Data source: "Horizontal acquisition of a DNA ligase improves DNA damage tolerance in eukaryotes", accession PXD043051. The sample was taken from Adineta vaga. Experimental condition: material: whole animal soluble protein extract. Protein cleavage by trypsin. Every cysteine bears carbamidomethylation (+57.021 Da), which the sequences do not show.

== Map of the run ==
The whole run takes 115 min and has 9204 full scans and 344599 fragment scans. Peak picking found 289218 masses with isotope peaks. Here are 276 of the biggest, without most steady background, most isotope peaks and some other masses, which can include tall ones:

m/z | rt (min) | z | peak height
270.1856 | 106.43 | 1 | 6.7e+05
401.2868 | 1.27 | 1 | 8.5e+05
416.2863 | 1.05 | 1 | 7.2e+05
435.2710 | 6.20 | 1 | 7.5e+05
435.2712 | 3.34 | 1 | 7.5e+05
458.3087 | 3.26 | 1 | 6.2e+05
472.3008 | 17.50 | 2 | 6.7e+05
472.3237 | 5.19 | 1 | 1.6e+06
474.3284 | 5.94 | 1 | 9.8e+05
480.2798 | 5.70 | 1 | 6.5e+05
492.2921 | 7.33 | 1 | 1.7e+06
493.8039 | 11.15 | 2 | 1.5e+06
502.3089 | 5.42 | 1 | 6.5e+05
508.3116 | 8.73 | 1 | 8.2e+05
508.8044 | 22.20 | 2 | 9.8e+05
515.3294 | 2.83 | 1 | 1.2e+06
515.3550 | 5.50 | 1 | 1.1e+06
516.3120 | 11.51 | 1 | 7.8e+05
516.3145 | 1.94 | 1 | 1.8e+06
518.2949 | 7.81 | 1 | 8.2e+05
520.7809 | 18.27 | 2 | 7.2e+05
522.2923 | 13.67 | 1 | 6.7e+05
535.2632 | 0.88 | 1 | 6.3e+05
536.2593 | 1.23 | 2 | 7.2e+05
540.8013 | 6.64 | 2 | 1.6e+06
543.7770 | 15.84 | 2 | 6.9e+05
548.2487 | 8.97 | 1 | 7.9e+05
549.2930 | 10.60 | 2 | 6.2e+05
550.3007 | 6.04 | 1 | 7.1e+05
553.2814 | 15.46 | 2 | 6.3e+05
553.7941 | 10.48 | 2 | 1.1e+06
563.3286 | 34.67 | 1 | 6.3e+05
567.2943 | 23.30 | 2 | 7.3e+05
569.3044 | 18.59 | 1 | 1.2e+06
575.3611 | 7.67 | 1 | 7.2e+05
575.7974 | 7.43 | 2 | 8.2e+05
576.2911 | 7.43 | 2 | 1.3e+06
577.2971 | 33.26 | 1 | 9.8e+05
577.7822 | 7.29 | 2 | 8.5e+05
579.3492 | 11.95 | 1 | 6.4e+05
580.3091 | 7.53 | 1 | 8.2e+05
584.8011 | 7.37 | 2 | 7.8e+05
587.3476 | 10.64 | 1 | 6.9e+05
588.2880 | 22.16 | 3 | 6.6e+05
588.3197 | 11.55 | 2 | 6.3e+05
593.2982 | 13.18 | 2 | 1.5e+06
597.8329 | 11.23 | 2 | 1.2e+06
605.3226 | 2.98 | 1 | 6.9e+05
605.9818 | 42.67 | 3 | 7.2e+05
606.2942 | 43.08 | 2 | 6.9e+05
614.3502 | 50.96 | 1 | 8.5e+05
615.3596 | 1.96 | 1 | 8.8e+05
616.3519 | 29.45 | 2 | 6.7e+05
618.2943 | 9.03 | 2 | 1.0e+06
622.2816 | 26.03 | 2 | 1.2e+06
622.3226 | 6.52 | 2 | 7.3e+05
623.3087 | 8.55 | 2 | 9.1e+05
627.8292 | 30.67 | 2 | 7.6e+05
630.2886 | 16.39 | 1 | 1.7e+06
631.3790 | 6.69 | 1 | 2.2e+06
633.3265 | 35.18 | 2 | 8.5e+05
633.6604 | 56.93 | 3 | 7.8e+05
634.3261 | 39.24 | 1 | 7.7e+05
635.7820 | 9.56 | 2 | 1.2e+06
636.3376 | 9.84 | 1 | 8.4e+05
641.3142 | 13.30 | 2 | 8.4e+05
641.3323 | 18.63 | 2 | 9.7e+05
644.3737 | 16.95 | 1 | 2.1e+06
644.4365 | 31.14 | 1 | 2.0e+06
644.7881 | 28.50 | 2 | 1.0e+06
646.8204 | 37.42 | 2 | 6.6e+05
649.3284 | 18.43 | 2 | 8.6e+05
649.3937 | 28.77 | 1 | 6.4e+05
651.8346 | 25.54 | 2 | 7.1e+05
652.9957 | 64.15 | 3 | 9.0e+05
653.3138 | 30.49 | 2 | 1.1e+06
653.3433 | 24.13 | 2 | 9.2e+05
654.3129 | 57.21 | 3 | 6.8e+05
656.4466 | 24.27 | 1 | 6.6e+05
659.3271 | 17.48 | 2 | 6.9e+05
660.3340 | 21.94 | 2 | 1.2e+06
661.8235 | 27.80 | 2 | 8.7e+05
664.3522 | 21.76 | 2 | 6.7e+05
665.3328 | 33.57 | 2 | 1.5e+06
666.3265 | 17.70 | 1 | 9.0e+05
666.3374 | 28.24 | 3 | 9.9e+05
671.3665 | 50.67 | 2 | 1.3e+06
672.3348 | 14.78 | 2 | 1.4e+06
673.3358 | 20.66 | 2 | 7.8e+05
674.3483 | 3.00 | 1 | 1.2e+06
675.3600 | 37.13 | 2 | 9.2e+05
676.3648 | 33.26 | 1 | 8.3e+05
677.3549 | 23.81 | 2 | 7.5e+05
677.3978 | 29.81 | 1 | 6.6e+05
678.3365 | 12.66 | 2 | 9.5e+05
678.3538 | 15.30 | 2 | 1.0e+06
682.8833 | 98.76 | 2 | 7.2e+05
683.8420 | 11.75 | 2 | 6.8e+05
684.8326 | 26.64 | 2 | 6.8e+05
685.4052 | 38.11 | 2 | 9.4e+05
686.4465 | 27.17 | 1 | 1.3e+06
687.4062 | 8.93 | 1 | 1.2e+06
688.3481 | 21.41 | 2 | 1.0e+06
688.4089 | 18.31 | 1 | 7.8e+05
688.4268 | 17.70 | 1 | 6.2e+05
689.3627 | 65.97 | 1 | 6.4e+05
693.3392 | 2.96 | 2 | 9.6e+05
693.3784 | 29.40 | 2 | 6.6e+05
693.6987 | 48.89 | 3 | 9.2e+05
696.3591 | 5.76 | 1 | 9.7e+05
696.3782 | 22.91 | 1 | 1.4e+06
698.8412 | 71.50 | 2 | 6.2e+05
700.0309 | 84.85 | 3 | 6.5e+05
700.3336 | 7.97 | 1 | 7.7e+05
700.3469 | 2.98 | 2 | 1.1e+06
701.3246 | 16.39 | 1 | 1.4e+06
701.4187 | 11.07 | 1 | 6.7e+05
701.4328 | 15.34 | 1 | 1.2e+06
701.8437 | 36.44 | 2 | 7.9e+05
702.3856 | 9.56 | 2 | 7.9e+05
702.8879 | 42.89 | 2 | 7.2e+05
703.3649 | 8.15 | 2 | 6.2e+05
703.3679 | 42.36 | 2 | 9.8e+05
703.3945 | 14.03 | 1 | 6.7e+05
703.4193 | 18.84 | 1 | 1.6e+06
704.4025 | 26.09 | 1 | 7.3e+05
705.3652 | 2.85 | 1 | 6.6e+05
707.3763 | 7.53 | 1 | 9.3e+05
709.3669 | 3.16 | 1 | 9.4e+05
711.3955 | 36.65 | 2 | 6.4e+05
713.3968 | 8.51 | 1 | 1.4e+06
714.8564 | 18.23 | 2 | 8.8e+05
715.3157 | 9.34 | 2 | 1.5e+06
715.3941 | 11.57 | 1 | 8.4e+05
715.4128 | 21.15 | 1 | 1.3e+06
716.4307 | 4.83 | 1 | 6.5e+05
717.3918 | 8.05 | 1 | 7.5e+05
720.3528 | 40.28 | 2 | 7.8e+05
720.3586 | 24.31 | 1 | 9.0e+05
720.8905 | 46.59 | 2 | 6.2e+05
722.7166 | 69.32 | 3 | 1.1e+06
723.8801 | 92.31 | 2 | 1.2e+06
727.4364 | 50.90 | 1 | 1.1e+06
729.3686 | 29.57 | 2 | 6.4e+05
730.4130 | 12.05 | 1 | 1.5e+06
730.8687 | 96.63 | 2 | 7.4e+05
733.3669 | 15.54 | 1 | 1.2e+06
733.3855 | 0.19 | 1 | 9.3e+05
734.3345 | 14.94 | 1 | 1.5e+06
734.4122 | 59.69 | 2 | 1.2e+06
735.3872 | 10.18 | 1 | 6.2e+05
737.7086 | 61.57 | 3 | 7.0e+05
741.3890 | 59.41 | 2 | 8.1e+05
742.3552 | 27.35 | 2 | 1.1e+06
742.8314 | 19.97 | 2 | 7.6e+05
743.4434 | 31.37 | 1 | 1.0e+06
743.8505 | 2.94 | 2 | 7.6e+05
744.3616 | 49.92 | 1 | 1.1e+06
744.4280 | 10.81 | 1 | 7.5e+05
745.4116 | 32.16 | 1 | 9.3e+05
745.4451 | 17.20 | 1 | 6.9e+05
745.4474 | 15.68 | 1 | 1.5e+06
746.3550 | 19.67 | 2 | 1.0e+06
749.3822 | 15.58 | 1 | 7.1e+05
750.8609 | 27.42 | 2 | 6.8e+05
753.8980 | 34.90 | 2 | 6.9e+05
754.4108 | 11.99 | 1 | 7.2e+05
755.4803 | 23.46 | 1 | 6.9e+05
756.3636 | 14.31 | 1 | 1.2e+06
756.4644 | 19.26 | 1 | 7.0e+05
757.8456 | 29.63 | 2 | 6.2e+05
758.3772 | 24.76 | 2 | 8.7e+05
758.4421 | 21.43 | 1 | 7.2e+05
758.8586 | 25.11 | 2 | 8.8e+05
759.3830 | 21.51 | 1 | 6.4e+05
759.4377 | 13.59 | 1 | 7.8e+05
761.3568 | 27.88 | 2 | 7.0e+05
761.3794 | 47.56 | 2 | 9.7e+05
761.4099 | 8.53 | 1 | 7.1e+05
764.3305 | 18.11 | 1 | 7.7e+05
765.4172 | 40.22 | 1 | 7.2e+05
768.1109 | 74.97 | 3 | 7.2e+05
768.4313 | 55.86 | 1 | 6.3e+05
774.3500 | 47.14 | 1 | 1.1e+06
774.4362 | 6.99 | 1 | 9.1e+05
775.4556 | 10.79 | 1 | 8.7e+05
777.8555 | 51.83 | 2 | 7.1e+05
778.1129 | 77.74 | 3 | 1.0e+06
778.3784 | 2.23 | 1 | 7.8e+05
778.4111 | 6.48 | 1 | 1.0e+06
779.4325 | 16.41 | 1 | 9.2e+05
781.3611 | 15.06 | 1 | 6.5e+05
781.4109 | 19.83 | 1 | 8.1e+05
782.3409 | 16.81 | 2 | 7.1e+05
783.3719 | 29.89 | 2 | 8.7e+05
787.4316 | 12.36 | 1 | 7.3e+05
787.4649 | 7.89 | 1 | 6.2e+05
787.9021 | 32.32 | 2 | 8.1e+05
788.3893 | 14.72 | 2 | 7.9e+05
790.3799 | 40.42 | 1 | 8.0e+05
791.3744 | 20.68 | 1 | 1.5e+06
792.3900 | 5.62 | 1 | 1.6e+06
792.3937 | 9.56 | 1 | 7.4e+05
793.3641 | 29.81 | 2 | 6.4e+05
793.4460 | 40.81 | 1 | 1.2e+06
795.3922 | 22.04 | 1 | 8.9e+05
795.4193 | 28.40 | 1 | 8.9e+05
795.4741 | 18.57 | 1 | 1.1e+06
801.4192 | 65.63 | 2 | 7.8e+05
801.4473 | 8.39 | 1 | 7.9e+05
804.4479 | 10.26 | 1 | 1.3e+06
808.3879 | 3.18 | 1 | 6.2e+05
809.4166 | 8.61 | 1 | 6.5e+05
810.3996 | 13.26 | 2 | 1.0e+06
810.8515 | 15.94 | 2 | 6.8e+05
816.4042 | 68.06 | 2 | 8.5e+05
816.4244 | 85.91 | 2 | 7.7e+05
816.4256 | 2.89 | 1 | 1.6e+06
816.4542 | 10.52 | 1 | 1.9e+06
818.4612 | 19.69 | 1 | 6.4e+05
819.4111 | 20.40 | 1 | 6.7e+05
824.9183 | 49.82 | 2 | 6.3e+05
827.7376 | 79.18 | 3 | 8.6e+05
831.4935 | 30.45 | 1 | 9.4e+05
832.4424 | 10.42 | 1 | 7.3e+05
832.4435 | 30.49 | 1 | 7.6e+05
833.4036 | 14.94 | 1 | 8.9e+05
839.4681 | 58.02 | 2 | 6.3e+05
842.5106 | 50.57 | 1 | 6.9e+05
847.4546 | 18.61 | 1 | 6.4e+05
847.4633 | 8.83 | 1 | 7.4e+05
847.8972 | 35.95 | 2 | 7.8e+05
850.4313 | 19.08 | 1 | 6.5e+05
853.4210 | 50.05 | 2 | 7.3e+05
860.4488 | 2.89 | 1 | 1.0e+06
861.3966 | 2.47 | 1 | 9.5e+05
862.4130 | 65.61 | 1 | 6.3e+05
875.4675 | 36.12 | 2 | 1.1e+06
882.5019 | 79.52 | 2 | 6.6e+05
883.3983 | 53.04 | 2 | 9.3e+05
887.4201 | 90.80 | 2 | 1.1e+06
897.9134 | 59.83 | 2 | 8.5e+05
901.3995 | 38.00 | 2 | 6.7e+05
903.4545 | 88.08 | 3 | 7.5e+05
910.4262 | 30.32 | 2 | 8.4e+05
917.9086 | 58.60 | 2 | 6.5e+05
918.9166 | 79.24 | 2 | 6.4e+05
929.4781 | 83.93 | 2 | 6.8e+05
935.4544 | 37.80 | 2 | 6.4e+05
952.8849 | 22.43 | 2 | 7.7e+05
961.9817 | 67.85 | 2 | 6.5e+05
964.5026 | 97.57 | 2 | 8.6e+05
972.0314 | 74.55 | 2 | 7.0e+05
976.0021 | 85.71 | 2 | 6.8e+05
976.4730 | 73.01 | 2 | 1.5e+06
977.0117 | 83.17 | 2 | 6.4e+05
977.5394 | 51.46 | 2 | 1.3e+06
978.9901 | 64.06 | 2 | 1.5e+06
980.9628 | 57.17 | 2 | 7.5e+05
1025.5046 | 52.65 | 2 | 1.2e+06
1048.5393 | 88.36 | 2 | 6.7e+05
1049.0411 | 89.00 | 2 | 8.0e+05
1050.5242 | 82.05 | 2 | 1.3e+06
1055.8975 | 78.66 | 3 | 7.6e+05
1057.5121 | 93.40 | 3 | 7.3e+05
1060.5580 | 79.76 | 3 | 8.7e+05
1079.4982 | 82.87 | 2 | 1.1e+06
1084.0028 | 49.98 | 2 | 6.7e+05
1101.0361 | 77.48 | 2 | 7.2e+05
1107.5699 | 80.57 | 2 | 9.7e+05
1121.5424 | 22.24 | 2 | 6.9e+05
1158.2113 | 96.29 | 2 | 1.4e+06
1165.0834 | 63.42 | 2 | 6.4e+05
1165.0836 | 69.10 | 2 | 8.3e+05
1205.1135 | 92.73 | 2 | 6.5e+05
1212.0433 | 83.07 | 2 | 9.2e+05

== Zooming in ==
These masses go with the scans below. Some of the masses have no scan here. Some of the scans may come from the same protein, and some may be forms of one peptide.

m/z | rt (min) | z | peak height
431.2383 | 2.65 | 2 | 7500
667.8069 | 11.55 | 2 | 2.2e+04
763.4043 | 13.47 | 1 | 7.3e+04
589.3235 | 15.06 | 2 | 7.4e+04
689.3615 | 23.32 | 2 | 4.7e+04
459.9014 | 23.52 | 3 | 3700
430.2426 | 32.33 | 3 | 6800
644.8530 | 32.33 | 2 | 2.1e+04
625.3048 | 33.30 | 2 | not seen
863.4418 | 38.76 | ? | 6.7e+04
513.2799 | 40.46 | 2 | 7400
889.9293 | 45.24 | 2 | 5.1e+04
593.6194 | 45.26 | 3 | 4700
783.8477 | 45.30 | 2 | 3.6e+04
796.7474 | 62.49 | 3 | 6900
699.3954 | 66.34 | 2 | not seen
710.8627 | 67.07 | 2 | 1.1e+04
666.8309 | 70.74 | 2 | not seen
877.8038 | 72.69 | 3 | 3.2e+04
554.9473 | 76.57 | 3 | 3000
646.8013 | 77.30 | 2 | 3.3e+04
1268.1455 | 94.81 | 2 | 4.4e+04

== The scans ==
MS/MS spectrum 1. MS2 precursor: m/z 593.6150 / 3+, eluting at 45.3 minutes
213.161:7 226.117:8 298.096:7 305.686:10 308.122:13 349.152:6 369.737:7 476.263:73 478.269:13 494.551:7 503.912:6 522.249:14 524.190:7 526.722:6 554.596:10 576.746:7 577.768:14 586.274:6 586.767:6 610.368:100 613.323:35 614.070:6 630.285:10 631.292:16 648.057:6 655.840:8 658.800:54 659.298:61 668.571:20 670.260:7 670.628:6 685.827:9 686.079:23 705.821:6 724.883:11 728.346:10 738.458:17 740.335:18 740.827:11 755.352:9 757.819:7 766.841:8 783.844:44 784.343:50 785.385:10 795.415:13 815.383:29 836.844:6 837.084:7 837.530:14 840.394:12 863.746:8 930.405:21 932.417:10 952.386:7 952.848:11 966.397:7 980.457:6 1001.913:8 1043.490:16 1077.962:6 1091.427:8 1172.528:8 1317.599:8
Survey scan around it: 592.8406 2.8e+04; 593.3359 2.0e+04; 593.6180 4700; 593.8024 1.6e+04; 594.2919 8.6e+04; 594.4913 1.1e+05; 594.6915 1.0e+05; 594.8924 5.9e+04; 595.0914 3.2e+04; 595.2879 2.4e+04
Interpreted peaks: 213.161 -> b2, 308.122 -> int SYG, 476.263 -> y4, 522.249 -> y9^2+, 577.768 -> y10-18^2+, 586.767 -> y10^2+, 613.323 -> y5, 630.285 -> y11^2+, 658.800 -> y12^2+, 659.298 -> y12^2+ isotope, 728.346 -> y6, 740.335 -> y13^2+, 783.844 -> y14^2+, 784.343 -> y14^2+ isotope, 815.383 -> y7, 840.394 -> y15^2+, 930.405 -> y8, 1043.490 -> y9, 1172.528 -> y10
Best candidate: VLSYGSELDSDHPGFR
Estimated probability: 99%
Alternative assignments: none close
Protein: phenylalanine 4-monooxygenase (BJG266_LOCUS29464, A0A816ETB3, Adineta steineri)

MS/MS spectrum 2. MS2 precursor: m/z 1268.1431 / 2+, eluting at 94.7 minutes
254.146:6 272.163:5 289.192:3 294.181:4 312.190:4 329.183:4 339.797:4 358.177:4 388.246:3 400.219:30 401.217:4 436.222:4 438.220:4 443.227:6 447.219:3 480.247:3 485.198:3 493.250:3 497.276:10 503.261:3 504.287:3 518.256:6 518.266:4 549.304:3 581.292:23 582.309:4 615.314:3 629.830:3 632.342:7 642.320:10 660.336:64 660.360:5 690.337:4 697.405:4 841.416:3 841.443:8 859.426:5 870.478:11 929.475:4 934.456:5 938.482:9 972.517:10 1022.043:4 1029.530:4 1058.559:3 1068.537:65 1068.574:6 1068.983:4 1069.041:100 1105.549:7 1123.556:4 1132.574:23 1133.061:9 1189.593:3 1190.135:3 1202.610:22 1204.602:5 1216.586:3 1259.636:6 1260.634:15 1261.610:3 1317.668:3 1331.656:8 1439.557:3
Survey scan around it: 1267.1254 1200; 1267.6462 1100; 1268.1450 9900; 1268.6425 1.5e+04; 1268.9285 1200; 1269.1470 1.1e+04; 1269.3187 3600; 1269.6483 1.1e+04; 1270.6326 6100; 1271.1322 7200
Interpreted peaks: 254.146 -> b3-18, 272.163 -> b3, 294.181 -> y2, 312.190 -> int PIT, 329.183 -> int SIQ, 358.177 -> int PYP, 400.219 -> b4, 480.247 -> b5-17, 497.276 -> b5, 581.292 -> y5, 632.342 -> a6, 642.320 -> b6-18, 660.336 -> b6, 841.443 -> y7, 870.478 -> b8, 929.475 -> y16-18^2+, 938.482 -> y16^2+, 1058.559 -> b10, 1068.537 -> y18^2+, 1069.041 -> y18^2+ isotope, 1105.549 -> y9, 1123.556 -> y19-18^2+, 1132.574 -> y19^2+, 1202.610 -> y10, 1259.636 -> precursor-17^2+
Best candidate: ASIQPYPITSFQPTYFLAESFK
Estimated probability: 99%
Alternative assignments: none close
Protein: phenylalanine 4-monooxygenase (BJG266_LOCUS29464, A0A816ETB3, Adineta steineri)

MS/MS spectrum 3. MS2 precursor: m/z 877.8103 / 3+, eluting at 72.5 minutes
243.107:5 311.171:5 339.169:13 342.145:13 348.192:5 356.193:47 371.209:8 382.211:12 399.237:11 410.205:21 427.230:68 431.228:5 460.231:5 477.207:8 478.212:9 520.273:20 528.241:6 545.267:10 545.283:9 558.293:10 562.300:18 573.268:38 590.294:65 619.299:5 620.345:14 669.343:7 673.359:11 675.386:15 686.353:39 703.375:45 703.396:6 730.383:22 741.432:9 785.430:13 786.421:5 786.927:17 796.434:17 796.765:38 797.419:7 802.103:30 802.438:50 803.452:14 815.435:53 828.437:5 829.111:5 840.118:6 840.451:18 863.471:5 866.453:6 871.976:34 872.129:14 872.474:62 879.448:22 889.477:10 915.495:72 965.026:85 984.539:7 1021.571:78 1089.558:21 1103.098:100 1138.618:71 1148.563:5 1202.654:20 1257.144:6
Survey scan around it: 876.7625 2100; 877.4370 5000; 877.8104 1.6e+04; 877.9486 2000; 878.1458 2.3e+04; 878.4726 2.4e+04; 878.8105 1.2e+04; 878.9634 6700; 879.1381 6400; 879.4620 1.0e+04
Interpreted peaks: no ion series assigned
Best candidate: no peptide assigned

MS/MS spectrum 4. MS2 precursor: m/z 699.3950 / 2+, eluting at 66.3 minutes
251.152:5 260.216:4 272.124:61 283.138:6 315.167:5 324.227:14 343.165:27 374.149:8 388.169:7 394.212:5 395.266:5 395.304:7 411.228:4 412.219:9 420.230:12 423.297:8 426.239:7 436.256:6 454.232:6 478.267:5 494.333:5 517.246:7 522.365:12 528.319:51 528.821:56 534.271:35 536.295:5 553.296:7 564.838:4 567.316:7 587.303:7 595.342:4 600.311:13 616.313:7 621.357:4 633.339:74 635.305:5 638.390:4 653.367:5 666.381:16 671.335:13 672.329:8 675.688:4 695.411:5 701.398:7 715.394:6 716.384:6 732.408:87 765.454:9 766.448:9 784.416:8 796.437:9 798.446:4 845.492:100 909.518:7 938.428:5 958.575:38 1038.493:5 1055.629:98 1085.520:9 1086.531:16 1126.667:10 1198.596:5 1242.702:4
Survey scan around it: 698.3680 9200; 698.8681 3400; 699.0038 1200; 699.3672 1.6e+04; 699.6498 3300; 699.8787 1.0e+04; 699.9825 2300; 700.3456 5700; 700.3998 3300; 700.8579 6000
Interpreted peaks: 272.124 -> b3, 315.167 -> a4, 324.227 -> int PLL, 343.165 -> b4, 374.149 -> int VNC, 388.169 -> int NCL, 395.266 -> int APLL, 420.230 -> y3, 423.297 -> int PLLV, 517.246 -> y4-17, 522.365 -> int PLLVV, 528.319 -> y9^2+, 528.821 -> y9^2+ isotope, 534.271 -> y4, 553.296 -> b6, 616.313 -> y5-17, 621.357 -> y11^2+, 633.339 -> y5, 638.390 -> a7, 666.381 -> b7, 732.408 -> y6, 765.454 -> b8, 845.492 -> y7, 958.575 -> y8, 1055.629 -> y9, 1126.667 -> y10
Best candidate: VGDAPLLVVNCLK
Estimated probability: 75%
Alternative assignments: none close

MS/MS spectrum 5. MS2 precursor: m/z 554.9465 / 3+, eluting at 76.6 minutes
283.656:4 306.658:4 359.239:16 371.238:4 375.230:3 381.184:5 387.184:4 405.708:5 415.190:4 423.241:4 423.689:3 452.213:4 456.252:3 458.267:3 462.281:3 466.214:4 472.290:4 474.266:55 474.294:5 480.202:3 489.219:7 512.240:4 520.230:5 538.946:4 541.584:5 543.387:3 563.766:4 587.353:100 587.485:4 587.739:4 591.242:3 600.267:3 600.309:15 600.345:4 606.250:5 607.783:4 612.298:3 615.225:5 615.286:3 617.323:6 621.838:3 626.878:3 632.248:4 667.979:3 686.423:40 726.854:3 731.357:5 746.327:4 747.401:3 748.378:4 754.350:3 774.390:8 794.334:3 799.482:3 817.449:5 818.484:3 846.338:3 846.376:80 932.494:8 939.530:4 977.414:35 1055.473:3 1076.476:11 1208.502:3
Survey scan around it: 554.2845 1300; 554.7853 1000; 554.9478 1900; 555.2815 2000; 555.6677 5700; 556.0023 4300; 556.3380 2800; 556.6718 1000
Interpreted peaks: 359.239 -> y3, 371.238 -> b3, 423.689 -> b7^2+, 456.252 -> y4-18, 474.266 -> y4, 480.202 -> b8-18^2+, 489.219 -> b8^2+, 587.353 -> y5, 600.309 -> b5, 686.423 -> y6, 731.357 -> b6, 817.449 -> y7, 846.376 -> b7, 932.494 -> y8, 977.414 -> b8, 1076.476 -> b9
Best candidate: TLRNDMDMVLDALR
Estimated probability: 99%
Alternative assignments: none close
Protein: phenylalanine 4-monooxygenase (BJG266_LOCUS29464, A0A816ETB3, Adineta steineri)

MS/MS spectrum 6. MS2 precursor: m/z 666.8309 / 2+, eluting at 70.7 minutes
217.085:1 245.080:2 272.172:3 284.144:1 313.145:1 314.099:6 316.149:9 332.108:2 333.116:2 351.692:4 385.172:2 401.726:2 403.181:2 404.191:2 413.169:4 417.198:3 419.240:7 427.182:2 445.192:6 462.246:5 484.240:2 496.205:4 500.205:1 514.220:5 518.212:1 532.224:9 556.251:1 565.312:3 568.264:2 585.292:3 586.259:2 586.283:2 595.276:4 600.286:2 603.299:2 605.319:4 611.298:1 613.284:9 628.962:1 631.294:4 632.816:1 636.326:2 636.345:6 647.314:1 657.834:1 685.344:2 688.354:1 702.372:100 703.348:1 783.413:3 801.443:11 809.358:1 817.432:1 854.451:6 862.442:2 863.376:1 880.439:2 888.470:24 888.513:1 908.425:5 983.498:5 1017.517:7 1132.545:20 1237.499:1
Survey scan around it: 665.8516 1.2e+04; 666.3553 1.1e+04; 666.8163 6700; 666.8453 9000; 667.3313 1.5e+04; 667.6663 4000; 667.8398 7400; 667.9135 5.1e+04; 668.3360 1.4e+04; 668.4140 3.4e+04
Interpreted peaks: 272.172 -> y2, 314.099 -> int DES-18, 316.149 -> b3, 332.108 -> int DES, 351.692 -> y5^2+, 417.198 -> a4, 419.240 -> y3, 427.182 -> b4-18, 445.192 -> b4, 514.220 -> b5-18, 532.224 -> b5, 603.299 -> a6, 605.319 -> y4, 613.284 -> b6-18, 631.294 -> b6, 657.834 -> precursor-18^2+, 685.344 -> y5-17, 702.372 -> y5, 801.443 -> y6, 888.470 -> y7, 1017.517 -> y8, 1132.545 -> y9
Best candidate: SLDESVPWFPR
Estimated probability: 99%
Alternative assignments: none close
Protein: phenylalanine 4-monooxygenase (BJG266_LOCUS29464, A0A816ETB3, Adineta steineri)

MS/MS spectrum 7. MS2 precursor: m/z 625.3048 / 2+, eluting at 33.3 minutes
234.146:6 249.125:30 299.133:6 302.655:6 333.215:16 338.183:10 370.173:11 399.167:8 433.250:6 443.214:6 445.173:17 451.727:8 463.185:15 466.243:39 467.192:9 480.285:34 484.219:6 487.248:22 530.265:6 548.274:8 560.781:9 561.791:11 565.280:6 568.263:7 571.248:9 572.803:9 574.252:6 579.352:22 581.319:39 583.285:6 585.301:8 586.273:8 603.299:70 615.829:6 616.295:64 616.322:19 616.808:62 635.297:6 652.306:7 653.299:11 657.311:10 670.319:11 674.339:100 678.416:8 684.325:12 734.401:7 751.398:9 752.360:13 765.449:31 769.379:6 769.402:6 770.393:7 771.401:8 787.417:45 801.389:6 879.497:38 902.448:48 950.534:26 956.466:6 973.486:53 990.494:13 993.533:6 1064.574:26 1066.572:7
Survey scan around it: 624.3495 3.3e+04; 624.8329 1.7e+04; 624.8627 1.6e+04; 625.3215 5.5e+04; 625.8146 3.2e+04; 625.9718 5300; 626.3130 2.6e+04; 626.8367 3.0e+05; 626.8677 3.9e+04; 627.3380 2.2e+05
Interpreted peaks: 249.125 -> a2, 338.183 -> y2, 443.214 -> y7-17^2+, 445.173 -> b4-18, 451.727 -> y7^2+, 463.185 -> b4, 466.243 -> y3, 487.248 -> y8^2+, 560.781 -> y9^2+, 586.273 -> y4-17, 603.299 -> y4, 616.295 -> precursor-18^2+, 657.311 -> y5-17, 674.339 -> y5, 770.393 -> y6-17, 787.417 -> y6, 902.448 -> y7, 956.466 -> y8-17, 973.486 -> y8
Best candidate: EFADIAHQYR
Estimated probability: 99%
Alternative assignments: none close
Protein: phenylalanine 4-monooxygenase (BJG266_LOCUS29464, A0A816ETB3, Adineta steineri)
Probable co-eluting peptide: SPNANSVVFVSK (2+, m/z 624.83): 234.146 -> y2, 299.133 -> b3, 333.215 -> y3, 370.173 -> b4, 480.285 -> y4, 484.219 -> b5, 571.248 -> b6, 579.352 -> y5, 670.319 -> b7, 678.416 -> y6, 765.449 -> y7, 879.497 -> y8, 950.534 -> y9, 1064.574 -> y10

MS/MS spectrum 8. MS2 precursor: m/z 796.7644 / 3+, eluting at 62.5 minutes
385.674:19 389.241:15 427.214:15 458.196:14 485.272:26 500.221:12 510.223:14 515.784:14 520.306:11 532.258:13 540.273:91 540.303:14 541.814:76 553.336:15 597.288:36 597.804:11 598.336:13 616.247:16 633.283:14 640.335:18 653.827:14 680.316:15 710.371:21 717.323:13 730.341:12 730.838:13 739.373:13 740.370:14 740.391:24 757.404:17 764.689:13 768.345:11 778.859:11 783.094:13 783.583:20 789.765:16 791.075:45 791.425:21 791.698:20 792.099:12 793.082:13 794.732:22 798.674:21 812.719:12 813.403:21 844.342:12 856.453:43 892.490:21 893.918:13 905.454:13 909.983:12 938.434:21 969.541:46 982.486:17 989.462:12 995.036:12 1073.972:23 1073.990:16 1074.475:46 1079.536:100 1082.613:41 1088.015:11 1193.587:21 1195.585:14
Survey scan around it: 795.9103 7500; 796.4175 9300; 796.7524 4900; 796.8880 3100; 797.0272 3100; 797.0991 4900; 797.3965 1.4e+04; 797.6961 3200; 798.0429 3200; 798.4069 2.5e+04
Interpreted peaks: no ion series assigned
Best candidate: none found

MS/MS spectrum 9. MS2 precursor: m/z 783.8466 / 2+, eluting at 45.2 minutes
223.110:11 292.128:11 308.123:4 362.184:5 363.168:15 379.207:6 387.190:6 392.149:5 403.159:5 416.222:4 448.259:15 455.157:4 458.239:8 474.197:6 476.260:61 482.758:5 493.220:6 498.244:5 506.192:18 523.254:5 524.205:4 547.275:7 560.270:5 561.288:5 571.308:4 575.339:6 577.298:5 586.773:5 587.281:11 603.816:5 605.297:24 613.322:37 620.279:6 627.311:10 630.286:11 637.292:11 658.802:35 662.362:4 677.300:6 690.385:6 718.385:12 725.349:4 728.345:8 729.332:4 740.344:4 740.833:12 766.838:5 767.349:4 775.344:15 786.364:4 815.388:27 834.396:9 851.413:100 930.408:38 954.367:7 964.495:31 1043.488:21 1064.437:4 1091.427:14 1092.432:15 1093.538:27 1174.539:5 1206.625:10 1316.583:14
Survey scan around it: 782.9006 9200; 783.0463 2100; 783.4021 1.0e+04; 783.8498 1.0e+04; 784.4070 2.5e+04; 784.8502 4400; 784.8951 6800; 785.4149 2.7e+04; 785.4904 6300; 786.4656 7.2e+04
Against scan 1, the neutral mass is about 212.14 Da lighter. Shared peaks include that scan's y5, y6, y7, y8, y9, y10^2+, y11^2+ and y12^2+.
Interpreted peaks: 223.110 -> a2, 308.123 -> b3, 362.184 -> y3-17, 379.207 -> y3, 387.190 -> int GSEL, 476.260 -> y4, 506.192 -> b5-18, 524.205 -> b5, 586.773 -> y10^2+, 613.322 -> y5, 630.286 -> y11^2+, 637.292 -> b6, 658.802 -> y12^2+, 728.345 -> y6, 775.344 -> precursor-17^2+, 815.388 -> y7, 930.408 -> y8, 954.367 -> b9, 1043.488 -> y9, 1091.427 -> b10, 1092.432 -> b10 isotope, 1316.583 -> y12
Best candidate: SYGSELDSDHPGFR
Estimated probability: 99%
Alternative assignments: none close
Protein: phenylalanine 4-monooxygenase (BJG266_LOCUS29464, A0A816ETB3, Adineta steineri)

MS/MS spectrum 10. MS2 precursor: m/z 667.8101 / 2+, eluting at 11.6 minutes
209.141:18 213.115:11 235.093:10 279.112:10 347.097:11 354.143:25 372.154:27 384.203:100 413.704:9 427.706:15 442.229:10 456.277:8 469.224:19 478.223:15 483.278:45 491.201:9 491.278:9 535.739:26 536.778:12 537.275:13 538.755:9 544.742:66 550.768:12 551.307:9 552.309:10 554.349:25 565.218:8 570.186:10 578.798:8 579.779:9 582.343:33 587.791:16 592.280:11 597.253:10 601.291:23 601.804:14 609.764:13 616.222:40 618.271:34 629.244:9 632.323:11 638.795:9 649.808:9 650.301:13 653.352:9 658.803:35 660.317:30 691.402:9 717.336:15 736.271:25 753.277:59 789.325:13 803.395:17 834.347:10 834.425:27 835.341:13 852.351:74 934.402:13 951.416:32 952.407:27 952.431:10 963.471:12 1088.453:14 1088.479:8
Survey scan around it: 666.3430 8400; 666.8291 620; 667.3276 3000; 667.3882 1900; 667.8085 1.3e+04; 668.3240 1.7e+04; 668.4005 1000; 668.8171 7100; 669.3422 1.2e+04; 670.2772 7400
Interpreted peaks: 235.093 -> y2, 354.143 -> y3-18, 372.154 -> y3, 384.203 -> b3, 483.278 -> b4, 535.739 -> y9-18^2+, 544.742 -> y9^2+, 550.768 -> b9^2+, 554.349 -> a5, 582.343 -> b5, 592.280 -> b10-18^2+, 601.291 -> b10^2+, 616.222 -> y5, 618.271 -> y10^2+, 658.803 -> precursor-18^2+, 753.277 -> y6, 834.347 -> y7-18, 834.425 -> b7, 852.351 -> y7, 951.416 -> y8, 963.471 -> b8, 1088.479 -> y9
Best candidate: VFHVVHDEHTD
Estimated probability: 99%
Alternative assignments: none close
Protein: Uncharacterized protein (EDS130_LOCUS9824, A0A813ZQ71, Adineta ricciae)

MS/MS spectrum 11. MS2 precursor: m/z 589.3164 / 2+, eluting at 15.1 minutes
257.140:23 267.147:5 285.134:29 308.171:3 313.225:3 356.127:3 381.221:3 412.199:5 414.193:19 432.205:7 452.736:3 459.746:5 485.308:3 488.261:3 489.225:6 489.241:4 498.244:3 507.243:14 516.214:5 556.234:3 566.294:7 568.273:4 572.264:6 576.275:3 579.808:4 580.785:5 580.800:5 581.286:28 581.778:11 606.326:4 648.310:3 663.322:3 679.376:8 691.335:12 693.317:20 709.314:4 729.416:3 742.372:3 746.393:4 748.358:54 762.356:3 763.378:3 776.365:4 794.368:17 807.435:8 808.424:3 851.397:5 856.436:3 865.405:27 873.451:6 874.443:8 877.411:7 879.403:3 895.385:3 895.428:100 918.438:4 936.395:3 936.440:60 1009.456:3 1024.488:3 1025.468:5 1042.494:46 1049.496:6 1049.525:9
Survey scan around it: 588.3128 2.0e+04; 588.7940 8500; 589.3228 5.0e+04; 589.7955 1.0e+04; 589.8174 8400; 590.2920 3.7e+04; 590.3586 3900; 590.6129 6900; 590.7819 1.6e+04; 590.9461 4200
Interpreted peaks: 313.225 -> b3, 485.308 -> b5, 489.225 -> y5-18, 507.243 -> y5, 580.800 -> precursor-17^2+, 693.317 -> y6, 776.365 -> y7-18, 794.368 -> y7, 865.405 -> y8, 873.451 -> b8, 918.438 -> y9-18, 936.440 -> y9, 1049.525 -> y10
Best candidate: KIAATWSDTGK
Estimated probability: 99%
Alternative assignments: none close
Protein: Glutamate-rich WD repeat-containing protein 1 (XAT740_LOCUS25104, A0A814YFB1, Adineta ricciae)
Probable co-eluting peptide: HFFGTTENAR (2+, m/z 590.28): 285.134 -> b2, 432.205 -> b3, 489.241 -> y4, 691.335 -> y6, 748.358 -> y7, 895.428 -> y8, 1042.494 -> y9

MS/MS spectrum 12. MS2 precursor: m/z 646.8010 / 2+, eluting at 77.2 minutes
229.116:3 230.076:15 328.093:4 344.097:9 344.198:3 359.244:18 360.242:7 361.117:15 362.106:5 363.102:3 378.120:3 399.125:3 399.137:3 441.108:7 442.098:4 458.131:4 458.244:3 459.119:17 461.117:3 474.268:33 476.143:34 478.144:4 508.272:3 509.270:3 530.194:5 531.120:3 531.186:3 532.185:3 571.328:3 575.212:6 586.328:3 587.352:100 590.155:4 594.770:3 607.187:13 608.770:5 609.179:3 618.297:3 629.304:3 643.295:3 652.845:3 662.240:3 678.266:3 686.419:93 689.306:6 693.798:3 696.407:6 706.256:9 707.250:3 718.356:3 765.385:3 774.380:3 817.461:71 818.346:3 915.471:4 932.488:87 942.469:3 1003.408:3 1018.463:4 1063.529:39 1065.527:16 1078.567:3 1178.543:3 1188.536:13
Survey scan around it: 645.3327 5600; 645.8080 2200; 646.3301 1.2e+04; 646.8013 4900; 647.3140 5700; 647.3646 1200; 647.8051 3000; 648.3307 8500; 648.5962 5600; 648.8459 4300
Against scan 5, the neutral mass is about 370.23 Da lighter. Shared peaks include that scan's y3, y4, y5, y6, y7 and y8. Shifted by that mass: that scan's b5 to 230.076 (b2 here), b6 to 361.117 (b3 here), b7 to 476.143 (b4 here), b8 to 607.187 (b5 here), b9 to 706.256 (b6 here).
Interpreted peaks: 229.116 -> int LD, 230.076 -> b2, 344.097 -> b3-17, 344.198 -> int MVL, 359.244 -> y3, 361.117 -> b3, 458.131 -> b4-18, 459.119 -> b4-17, 474.268 -> y4, 476.143 -> b4, 587.352 -> y5, 590.155 -> b5-17, 607.187 -> b5, 686.419 -> y6, 706.256 -> b6, 817.461 -> y7, 915.471 -> y8-17, 932.488 -> y8, 1063.529 -> y9, 1178.543 -> y10
Best candidate: NDMDMVLDALR
Estimated probability: 99%
Alternative assignments: none close
Protein: phenylalanine 4-monooxygenase (BJG266_LOCUS29464, A0A816ETB3, Adineta steineri)

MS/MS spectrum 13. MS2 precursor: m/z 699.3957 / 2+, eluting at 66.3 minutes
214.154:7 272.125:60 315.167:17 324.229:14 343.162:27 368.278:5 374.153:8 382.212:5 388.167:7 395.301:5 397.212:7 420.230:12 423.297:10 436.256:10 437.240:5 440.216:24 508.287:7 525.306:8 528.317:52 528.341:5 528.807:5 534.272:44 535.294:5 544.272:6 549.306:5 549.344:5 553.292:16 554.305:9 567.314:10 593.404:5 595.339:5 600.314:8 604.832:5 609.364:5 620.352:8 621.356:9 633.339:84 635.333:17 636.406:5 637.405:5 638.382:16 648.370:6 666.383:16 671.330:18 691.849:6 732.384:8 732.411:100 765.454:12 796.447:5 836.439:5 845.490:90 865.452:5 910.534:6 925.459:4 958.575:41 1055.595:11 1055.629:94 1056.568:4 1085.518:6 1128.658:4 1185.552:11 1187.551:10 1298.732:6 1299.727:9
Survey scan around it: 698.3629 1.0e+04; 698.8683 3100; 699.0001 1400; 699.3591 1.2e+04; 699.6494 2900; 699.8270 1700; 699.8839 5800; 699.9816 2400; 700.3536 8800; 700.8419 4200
Interpreted peaks: 272.125 -> b3, 315.167 -> a4, 324.229 -> int PLL, 343.162 -> b4, 374.153 -> int VNC, 388.167 -> int NCL, 397.212 -> int DAPL, 420.230 -> y3, 423.297 -> int PLLV, 440.216 -> b5, 525.306 -> a6, 528.317 -> y9^2+, 534.272 -> y4, 535.294 -> b6-18, 553.292 -> b6, 621.356 -> y11^2+, 633.339 -> y5, 636.406 -> int PLLVVN, 648.370 -> b7-18, 666.383 -> b7, 732.411 -> y6, 765.454 -> b8, 845.490 -> y7, 958.575 -> y8, 1055.629 -> y9, 1298.732 -> y12, 1299.727 -> y12 isotope
Best candidate: VGDAPLLVVNCLK
Estimated probability: 75%
Alternative assignments: none close

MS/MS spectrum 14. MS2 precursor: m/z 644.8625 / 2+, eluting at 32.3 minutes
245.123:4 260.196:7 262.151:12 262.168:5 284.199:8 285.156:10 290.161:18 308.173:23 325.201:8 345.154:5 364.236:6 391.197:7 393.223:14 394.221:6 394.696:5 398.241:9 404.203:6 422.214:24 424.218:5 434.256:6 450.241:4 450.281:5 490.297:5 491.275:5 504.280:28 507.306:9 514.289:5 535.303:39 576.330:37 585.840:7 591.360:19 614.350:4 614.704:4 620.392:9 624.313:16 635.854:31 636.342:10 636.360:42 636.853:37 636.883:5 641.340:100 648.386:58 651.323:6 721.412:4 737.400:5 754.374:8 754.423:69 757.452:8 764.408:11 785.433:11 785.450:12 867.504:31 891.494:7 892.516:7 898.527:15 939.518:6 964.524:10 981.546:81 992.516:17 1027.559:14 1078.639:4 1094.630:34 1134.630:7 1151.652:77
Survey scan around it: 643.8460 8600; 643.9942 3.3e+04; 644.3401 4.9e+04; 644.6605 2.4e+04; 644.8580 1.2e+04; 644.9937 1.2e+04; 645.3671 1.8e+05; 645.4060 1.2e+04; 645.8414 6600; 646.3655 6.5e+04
Interpreted peaks: 245.123 -> y2-17, 262.151 -> y2, 285.156 -> int GIN, 290.161 -> b3-18, 308.173 -> b3, 364.236 -> int LLH, 391.197 -> y3, 393.223 -> b7^2+, 394.221 -> a4, 398.241 -> int GINL, 404.203 -> b4-18, 422.214 -> b4, 434.256 -> y7^2+, 491.275 -> y8^2+, 504.280 -> y4, 507.306 -> a5, 514.289 -> b9^2+, 535.303 -> b5, 576.330 -> y10^2+, 620.392 -> a6, 624.313 -> y5-17, 635.854 -> precursor-18^2+, 636.342 -> precursor-17^2+, 636.360 -> precursor-18^2+ isotope, 641.340 -> y5, 648.386 -> b6, 737.400 -> y6-17, 754.423 -> y6, 785.450 -> b7, 867.504 -> y7, 898.527 -> b8, 964.524 -> y8-17, 981.546 -> y8, 1027.559 -> b9, 1094.630 -> y9, 1134.630 -> y10-17, 1151.652 -> y10
Best candidate: HGINLLHIESR
Estimated probability: 99%
Alternative assignments: none close
Protein: phenylalanine 4-monooxygenase (BJG266_LOCUS29464, A0A816ETB3, Adineta steineri)

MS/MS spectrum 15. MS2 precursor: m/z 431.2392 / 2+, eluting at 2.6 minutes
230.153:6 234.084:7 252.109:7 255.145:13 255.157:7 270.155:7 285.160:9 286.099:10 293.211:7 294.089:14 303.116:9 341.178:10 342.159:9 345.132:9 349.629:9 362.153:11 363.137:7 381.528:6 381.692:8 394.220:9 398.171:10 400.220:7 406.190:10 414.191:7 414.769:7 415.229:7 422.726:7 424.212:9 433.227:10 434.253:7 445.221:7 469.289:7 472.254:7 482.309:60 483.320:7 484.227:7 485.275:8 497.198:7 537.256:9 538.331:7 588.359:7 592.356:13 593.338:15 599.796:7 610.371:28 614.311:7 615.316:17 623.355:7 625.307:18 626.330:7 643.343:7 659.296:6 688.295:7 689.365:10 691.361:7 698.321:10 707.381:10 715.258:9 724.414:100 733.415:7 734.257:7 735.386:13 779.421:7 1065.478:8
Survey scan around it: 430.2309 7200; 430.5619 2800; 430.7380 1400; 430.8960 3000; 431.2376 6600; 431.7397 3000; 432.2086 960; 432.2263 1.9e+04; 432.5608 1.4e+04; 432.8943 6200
Interpreted peaks: 252.109 -> b2, 255.145 -> y2-17, 362.153 -> b3-18, 363.137 -> b3-17, 422.726 -> precursor-17^2+, 482.309 -> y4, 593.338 -> y5-17, 610.371 -> y5, 707.381 -> y6-17, 724.414 -> y6
Best candidate: HNQPIPR
Estimated probability: 60%
Alternative assignments: none close
Protein: phenylalanine 4-monooxygenase (BJG266_LOCUS29464, A0A816ETB3, Adineta steineri), if the peptide is right

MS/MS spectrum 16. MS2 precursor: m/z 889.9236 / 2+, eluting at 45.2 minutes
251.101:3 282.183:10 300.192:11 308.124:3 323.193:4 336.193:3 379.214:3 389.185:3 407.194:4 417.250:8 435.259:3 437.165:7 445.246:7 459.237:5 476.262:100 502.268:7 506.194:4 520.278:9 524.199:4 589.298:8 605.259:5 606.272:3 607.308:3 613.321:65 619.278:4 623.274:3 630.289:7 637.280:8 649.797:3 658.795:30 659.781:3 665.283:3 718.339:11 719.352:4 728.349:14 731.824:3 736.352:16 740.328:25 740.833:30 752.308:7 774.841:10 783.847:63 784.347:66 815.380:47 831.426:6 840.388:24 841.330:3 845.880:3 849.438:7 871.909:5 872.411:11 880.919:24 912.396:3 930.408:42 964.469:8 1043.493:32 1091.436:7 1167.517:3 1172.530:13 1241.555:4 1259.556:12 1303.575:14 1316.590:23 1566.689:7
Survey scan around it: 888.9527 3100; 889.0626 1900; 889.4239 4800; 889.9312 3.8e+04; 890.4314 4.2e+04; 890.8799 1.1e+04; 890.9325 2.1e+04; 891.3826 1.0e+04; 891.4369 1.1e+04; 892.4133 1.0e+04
Same neutral mass as scan 1, at another charge and at about the same time. Recurring here: scan 1's y8, y9, y10, y11^2+, y12^2+, y13^2+, y14^2+ and y15^2+.
Interpreted peaks: 251.101 -> int SY, 282.183 -> b3-18, 300.192 -> b3, 308.124 -> int SYG, 379.214 -> y3, 437.165 -> int YGSE, 445.246 -> b4-18, 459.237 -> y4-17, 476.262 -> y4, 502.268 -> b5-18, 520.278 -> b5, 589.298 -> b6-18, 607.308 -> b6, 613.321 -> y5, 630.289 -> y11^2+, 649.797 -> y12-18^2+, 658.795 -> y12^2+, 718.339 -> b7-18, 728.349 -> y6, 731.824 -> y13-17^2+, 736.352 -> b7, 740.328 -> y13^2+, 740.833 -> y13^2+ isotope, 774.841 -> y14-18^2+, 783.847 -> y14^2+, 784.347 -> y14^2+ isotope, 815.380 -> y7, 831.426 -> b8-18, 840.388 -> y15^2+, 849.438 -> b8, 880.919 -> precursor-18^2+, 912.396 -> y8-18, 930.408 -> y8, 964.469 -> b9, 1043.493 -> y9, 1172.530 -> y10, 1241.555 -> y11-18, 1259.556 -> y11, 1303.575 -> b12, 1316.590 -> y12, 1566.689 -> y14
Best candidate: VLSYGSELDSDHPGFR
Estimated probability: 99%
Alternative assignments: none close
Protein: phenylalanine 4-monooxygenase (BJG266_LOCUS29464, A0A816ETB3, Adineta steineri)

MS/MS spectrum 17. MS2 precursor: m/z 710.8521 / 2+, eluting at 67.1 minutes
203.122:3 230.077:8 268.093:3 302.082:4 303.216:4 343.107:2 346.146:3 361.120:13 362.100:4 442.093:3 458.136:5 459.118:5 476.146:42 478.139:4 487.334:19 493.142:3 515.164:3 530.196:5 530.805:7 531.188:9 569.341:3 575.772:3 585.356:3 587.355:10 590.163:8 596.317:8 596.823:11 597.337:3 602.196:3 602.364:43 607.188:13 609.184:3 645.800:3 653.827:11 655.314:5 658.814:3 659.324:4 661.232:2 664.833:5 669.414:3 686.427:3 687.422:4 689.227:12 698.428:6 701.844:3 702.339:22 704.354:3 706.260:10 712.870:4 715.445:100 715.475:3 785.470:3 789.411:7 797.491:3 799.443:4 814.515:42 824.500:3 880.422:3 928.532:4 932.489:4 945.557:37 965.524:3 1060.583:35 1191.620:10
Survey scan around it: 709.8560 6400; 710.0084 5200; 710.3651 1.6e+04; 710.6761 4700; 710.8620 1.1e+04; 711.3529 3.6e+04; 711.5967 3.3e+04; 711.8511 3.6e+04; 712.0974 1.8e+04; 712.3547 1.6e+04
Compared with scan 12, this peptide measures about 128.10 Da heavier. Shared peaks include that scan's b2, b3, b4, b5 and b6. Moved by the same mass: scan 12's y3 to 487.334 (y4 here), y4 to 602.364 (y5 here), y5 to 715.445 (y6 here), y6 to 814.515 (y7 here), y7 to 945.557 (y8 here).
Interpreted peaks: 230.077 -> b2, 303.216 -> y2, 343.107 -> b3-18, 346.146 -> int DMV, 361.120 -> b3, 362.100 -> int DMD, 458.136 -> b4-18, 459.118 -> b4-17, 476.146 -> b4, 487.334 -> y4, 493.142 -> int DMDM, 530.805 -> y9^2+, 590.163 -> b5-17, 596.317 -> y10^2+, 596.823 -> y10^2+ isotope, 602.364 -> y5, 607.188 -> b5, 653.827 -> y11^2+, 689.227 -> b6-17, 698.428 -> y6-17, 701.844 -> precursor-18^2+, 702.339 -> precursor-17^2+, 706.260 -> b6, 715.445 -> y6, 797.491 -> y7-17, 814.515 -> y7, 928.532 -> y8-17, 945.557 -> y8, 1060.583 -> y9, 1191.620 -> y10
Best candidate: NDMDMVLDALRK
Estimated probability: 99%
Alternative assignments: none close
Protein: phenylalanine 4-monooxygenase (BJG266_LOCUS29464, A0A816ETB3, Adineta steineri)

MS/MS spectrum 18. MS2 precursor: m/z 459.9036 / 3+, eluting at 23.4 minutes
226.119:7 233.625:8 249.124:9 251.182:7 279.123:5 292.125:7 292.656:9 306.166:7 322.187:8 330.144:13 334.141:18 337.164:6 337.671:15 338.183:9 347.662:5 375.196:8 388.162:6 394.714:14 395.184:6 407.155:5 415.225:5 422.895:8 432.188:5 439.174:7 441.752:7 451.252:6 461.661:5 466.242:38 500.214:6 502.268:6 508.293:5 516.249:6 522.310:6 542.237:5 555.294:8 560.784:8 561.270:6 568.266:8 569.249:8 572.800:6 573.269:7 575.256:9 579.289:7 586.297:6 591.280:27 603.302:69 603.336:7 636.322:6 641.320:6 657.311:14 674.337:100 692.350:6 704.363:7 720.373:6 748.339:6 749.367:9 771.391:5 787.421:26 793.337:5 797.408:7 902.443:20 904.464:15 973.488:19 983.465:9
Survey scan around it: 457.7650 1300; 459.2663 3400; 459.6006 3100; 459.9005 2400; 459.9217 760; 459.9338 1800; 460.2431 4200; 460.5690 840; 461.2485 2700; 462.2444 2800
Compared with scan 7, the neutral mass is about 128.09 Da heavier. The peaks in common include scan 7's y2, y3, y4, y5, y6, y7, y8 and y9^2+. Shifted by that mass: scan 7's b4 to 591.280 (b5 here).
Interpreted peaks: 233.625 -> y3^2+, 322.187 -> int IAH, 334.141 -> int FAD, 337.164 -> int AHQ, 337.671 -> y5^2+, 338.183 -> y2, 466.242 -> y3, 560.784 -> y9^2+, 573.269 -> b5-18, 591.280 -> b5, 603.302 -> y4, 657.311 -> y5-17, 674.337 -> y5, 704.363 -> b6, 787.421 -> y6, 902.443 -> y7, 973.488 -> y8
Best candidate: KEFADIAHQYR
Estimated probability: 99%
Alternative assignments: none close
Protein: phenylalanine 4-monooxygenase (BJG266_LOCUS29464, A0A816ETB3, Adineta steineri)

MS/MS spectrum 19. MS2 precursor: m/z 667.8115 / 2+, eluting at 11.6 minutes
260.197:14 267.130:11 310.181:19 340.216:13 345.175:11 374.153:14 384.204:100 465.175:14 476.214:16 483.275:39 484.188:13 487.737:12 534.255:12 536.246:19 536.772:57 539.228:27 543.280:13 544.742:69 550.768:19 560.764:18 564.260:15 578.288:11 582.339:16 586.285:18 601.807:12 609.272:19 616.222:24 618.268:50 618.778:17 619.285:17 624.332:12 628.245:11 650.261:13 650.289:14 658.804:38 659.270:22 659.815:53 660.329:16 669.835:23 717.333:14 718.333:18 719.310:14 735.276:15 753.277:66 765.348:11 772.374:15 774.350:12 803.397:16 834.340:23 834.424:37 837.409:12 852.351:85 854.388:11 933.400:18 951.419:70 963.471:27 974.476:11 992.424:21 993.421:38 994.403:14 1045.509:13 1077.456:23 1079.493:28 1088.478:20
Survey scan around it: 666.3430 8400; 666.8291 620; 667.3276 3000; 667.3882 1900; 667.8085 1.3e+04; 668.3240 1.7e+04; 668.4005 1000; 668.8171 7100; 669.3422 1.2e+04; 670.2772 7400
The same precursor as scan 10 and at about the same time. Recurring here: scan 10's b8, b9^2+, y5, y6, y7, y8, y9 and y9^2+.
Interpreted peaks: 384.204 -> b3, 476.214 -> y8^2+, 483.275 -> b4, 544.742 -> y9^2+, 550.768 -> b9^2+, 582.339 -> b5, 609.272 -> y10-18^2+, 616.222 -> y5, 658.804 -> precursor-18^2+, 735.276 -> y6-18, 753.277 -> y6, 834.340 -> y7-18, 834.424 -> b7, 852.351 -> y7, 933.400 -> y8-18, 951.419 -> y8, 963.471 -> b8, 1088.478 -> y9
Best candidate: VFHVVHDEHTD
Estimated probability: 99%
Alternative assignments: none close
Protein: Uncharacterized protein (EDS130_LOCUS9824, A0A813ZQ71, Adineta ricciae)

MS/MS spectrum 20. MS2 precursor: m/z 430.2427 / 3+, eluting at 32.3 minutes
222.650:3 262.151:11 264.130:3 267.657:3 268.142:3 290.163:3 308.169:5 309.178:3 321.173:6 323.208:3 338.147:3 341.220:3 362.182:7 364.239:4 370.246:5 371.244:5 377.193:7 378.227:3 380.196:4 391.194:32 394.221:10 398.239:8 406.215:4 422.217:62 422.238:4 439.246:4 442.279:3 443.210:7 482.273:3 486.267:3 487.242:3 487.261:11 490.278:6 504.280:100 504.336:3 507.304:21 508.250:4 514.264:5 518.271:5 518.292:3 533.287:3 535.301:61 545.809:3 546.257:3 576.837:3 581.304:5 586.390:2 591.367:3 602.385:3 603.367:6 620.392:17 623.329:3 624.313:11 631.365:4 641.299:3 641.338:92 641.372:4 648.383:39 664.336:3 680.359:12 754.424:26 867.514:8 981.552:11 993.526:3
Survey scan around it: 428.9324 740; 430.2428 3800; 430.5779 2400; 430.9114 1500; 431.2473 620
Same neutral mass as scan 14, at another charge and at about the same time. The peaks in common include that scan's b6, y2, y3, y4, y5, y6, y7 and y8.
Interpreted peaks: 262.151 -> y2, 290.163 -> b3-18, 308.169 -> b3, 321.173 -> y5^2+, 341.220 -> int INL, 362.182 -> int HIE-18, 380.196 -> int HIE, 391.194 -> y3, 394.221 -> a4, 398.239 -> int GINL, 422.217 -> b4, 482.273 -> y8-18^2+, 486.267 -> y4-18, 504.280 -> y4, 507.304 -> a5, 518.271 -> b5-17, 535.301 -> b5, 620.392 -> a6, 623.329 -> y5-18, 624.313 -> y5-17, 631.365 -> b6-17, 641.338 -> y5, 648.383 -> b6, 754.424 -> y6, 867.514 -> y7, 981.552 -> y8
Best candidate: HGINLLHIESR
Estimated probability: 99%
Alternative assignments: none close
Protein: phenylalanine 4-monooxygenase (BJG266_LOCUS29464, A0A816ETB3, Adineta steineri)

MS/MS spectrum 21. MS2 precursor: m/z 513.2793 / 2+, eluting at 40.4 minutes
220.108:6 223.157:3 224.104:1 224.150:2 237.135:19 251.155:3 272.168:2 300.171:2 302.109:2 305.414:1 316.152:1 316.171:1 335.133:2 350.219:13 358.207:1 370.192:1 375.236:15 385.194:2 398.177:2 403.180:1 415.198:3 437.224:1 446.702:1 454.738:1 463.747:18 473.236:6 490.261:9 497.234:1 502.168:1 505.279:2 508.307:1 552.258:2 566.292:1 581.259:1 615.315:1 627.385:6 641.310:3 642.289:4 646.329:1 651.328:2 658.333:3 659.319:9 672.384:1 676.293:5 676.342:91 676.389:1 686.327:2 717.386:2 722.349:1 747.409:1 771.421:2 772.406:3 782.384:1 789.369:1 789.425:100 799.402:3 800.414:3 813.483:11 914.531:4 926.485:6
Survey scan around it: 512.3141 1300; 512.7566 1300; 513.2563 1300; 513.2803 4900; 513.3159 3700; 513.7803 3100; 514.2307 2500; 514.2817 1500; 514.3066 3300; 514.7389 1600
Interpreted peaks: 237.135 -> b2, 300.171 -> int IW, 316.152 -> int DLS, 350.219 -> b3, 358.207 -> y3-17, 375.236 -> y3, 415.198 -> int IWD, 454.738 -> y7-18^2+, 463.747 -> y7^2+, 473.236 -> y4-17, 490.261 -> y4, 552.258 -> int HIWD, 651.328 -> b5, 658.333 -> y5-18, 659.319 -> y5-17, 676.342 -> y5, 771.421 -> y6-18, 772.406 -> y6-17, 789.425 -> y6, 926.485 -> y7
Best candidate: VHIWDLSR
Estimated probability: 90%
Alternative assignments: none close
Protein: Glutamate-rich WD repeat-containing protein 1 (XAT740_LOCUS25104, A0A814YFB1, Adineta ricciae)

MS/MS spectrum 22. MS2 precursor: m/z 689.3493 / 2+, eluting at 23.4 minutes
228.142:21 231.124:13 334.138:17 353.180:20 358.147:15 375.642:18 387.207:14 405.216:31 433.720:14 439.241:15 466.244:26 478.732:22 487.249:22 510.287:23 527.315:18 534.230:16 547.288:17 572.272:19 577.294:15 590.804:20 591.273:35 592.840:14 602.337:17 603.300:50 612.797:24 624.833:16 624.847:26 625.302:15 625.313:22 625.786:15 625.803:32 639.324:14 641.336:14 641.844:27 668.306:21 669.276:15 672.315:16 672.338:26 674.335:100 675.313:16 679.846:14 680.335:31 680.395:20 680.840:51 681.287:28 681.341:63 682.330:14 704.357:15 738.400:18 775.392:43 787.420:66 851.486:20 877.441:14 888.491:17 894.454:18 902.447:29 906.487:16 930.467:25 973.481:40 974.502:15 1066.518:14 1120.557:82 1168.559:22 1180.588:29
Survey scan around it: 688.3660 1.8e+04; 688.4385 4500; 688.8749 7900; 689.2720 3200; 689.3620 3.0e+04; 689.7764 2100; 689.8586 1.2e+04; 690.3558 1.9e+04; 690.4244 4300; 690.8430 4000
The same neutral mass as scan 18, at another charge and at about the same time. Shared peaks include that scan's b5, b6, y3, y4, y5, y6, y7 and y8.
Interpreted peaks: 334.138 -> int FAD, 387.207 -> b3-18, 405.216 -> b3, 466.244 -> y3, 478.732 -> y8-17^2+, 487.249 -> y8^2+, 591.273 -> b5, 603.300 -> y4, 625.302 -> y10^2+, 674.335 -> y5, 680.335 -> precursor-18^2+, 680.840 -> precursor-17^2+, 681.341 -> precursor-17^2+ isotope, 704.357 -> b6, 775.392 -> b7, 787.420 -> y6, 894.454 -> b8-18, 902.447 -> y7, 973.481 -> y8, 1120.557 -> y9
Best candidate: KEFADIAHQYR
Estimated probability: 99%
Alternative assignments: none close
Protein: phenylalanine 4-monooxygenase (BJG266_LOCUS29464, A0A816ETB3, Adineta steineri)

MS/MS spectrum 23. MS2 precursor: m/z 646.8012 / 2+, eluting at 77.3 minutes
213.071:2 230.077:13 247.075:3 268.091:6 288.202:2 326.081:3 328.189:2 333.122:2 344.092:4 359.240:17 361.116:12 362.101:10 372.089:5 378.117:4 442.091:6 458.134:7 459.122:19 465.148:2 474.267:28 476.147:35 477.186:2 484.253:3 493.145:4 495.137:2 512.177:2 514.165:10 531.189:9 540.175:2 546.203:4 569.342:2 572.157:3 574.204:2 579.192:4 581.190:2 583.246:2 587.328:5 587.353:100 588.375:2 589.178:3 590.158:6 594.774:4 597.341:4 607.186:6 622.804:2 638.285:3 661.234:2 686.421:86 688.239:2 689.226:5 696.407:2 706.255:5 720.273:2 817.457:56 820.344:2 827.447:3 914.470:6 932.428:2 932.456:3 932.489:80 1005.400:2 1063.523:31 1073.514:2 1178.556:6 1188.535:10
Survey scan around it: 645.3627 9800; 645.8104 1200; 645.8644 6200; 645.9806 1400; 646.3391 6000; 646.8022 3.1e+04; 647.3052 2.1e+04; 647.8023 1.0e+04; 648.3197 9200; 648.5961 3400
The same precursor as scan 12 and at about the same time. Shared peaks include scan 12's y3, y4, y5, y6, y7, y8, y9 and y10.
Interpreted peaks: 230.077 -> b2, 247.075 -> int DM, 288.202 -> y2, 328.189 -> int VLD, 333.122 -> a3, 344.092 -> b3-17, 359.240 -> y3, 361.116 -> b3, 362.101 -> int DMD, 378.117 -> int MDM, 458.134 -> b4-18, 459.122 -> b4-17, 474.267 -> y4, 476.147 -> b4, 477.186 -> int MDMV, 493.145 -> int DMDM, 569.342 -> y5-18, 579.192 -> a5, 587.353 -> y5, 589.178 -> b5-18, 590.158 -> b5-17, 607.186 -> b5, 638.285 -> precursor-17^2+, 686.421 -> y6, 688.239 -> b6-18, 689.226 -> b6-17, 706.255 -> b6, 817.457 -> y7, 914.470 -> y8-18, 932.489 -> y8, 1005.400 -> b9, 1063.523 -> y9, 1178.556 -> y10
Best candidate: NDMDMVLDALR
Estimated probability: 99%
Alternative assignments: none close
Protein: phenylalanine 4-monooxygenase (BJG266_LOCUS29464, A0A816ETB3, Adineta steineri)

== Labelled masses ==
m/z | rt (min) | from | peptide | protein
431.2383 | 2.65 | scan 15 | HNQPIPR (uncertain) | phenylalanine 4-monooxygenase (A0A816ETB3), if the peptide is right
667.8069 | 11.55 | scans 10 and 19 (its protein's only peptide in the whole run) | VFHVVHDEHTD | Uncharacterized protein (A0A813ZQ71) (rests on one peptide)
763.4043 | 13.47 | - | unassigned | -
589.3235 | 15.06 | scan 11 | KIAATWSDTGK | Glutamate-rich WD repeat-containing protein 1 (A0A814YFB1)
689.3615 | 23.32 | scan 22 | KEFADIAHQYR | phenylalanine 4-monooxygenase (A0A816ETB3)
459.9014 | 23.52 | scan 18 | KEFADIAHQYR | phenylalanine 4-monooxygenase (A0A816ETB3)
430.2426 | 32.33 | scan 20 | HGINLLHIESR | phenylalanine 4-monooxygenase (A0A816ETB3)
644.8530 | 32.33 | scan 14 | HGINLLHIESR | phenylalanine 4-monooxygenase (A0A816ETB3)
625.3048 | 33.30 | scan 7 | EFADIAHQYR | phenylalanine 4-monooxygenase (A0A816ETB3)
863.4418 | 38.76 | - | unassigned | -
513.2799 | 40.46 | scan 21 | VHIWDLSR | Glutamate-rich WD repeat-containing protein 1 (A0A814YFB1)
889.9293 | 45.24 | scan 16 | VLSYGSELDSDHPGFR | phenylalanine 4-monooxygenase (A0A816ETB3)
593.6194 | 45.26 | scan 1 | VLSYGSELDSDHPGFR | phenylalanine 4-monooxygenase (A0A816ETB3)
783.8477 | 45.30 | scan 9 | SYGSELDSDHPGFR | phenylalanine 4-monooxygenase (A0A816ETB3)
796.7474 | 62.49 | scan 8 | unassigned | -
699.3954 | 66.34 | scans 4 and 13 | VGDAPLLVVNCLK (uncertain) | -
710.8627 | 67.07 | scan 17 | NDMDMVLDALRK | phenylalanine 4-monooxygenase (A0A816ETB3)
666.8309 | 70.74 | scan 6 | SLDESVPWFPR | phenylalanine 4-monooxygenase (A0A816ETB3)
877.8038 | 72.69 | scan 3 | unassigned | -
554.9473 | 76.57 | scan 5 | TLRNDMDMVLDALR | phenylalanine 4-monooxygenase (A0A816ETB3)
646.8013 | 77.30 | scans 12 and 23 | NDMDMVLDALR | phenylalanine 4-monooxygenase (A0A816ETB3)
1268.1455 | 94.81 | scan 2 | ASIQPYPITSFQPTYFLAESFK | phenylalanine 4-monooxygenase (A0A816ETB3)

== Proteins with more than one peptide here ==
- Scans 1, 2, 5, 6, 7, 9, 12, 14, 16, 17, 18, 20, 22 and 23: 10 peptides of phenylalanine 4-monooxygenase (BJG266_LOCUS29464, A0A816ETB3, Adineta steineri). These scans cover residues 60-70, 115-125, 137-152, 161-171, 374-395 and 438-452 of its 461 residues. Scan 15 may belong here too.
- Scans 11 and 21: 2 peptides of Glutamate-rich WD repeat-containing protein 1 (XAT740_LOCUS25104, A0A814YFB1, Adineta ricciae). These scans cover residues 190-208 of its 474 residues.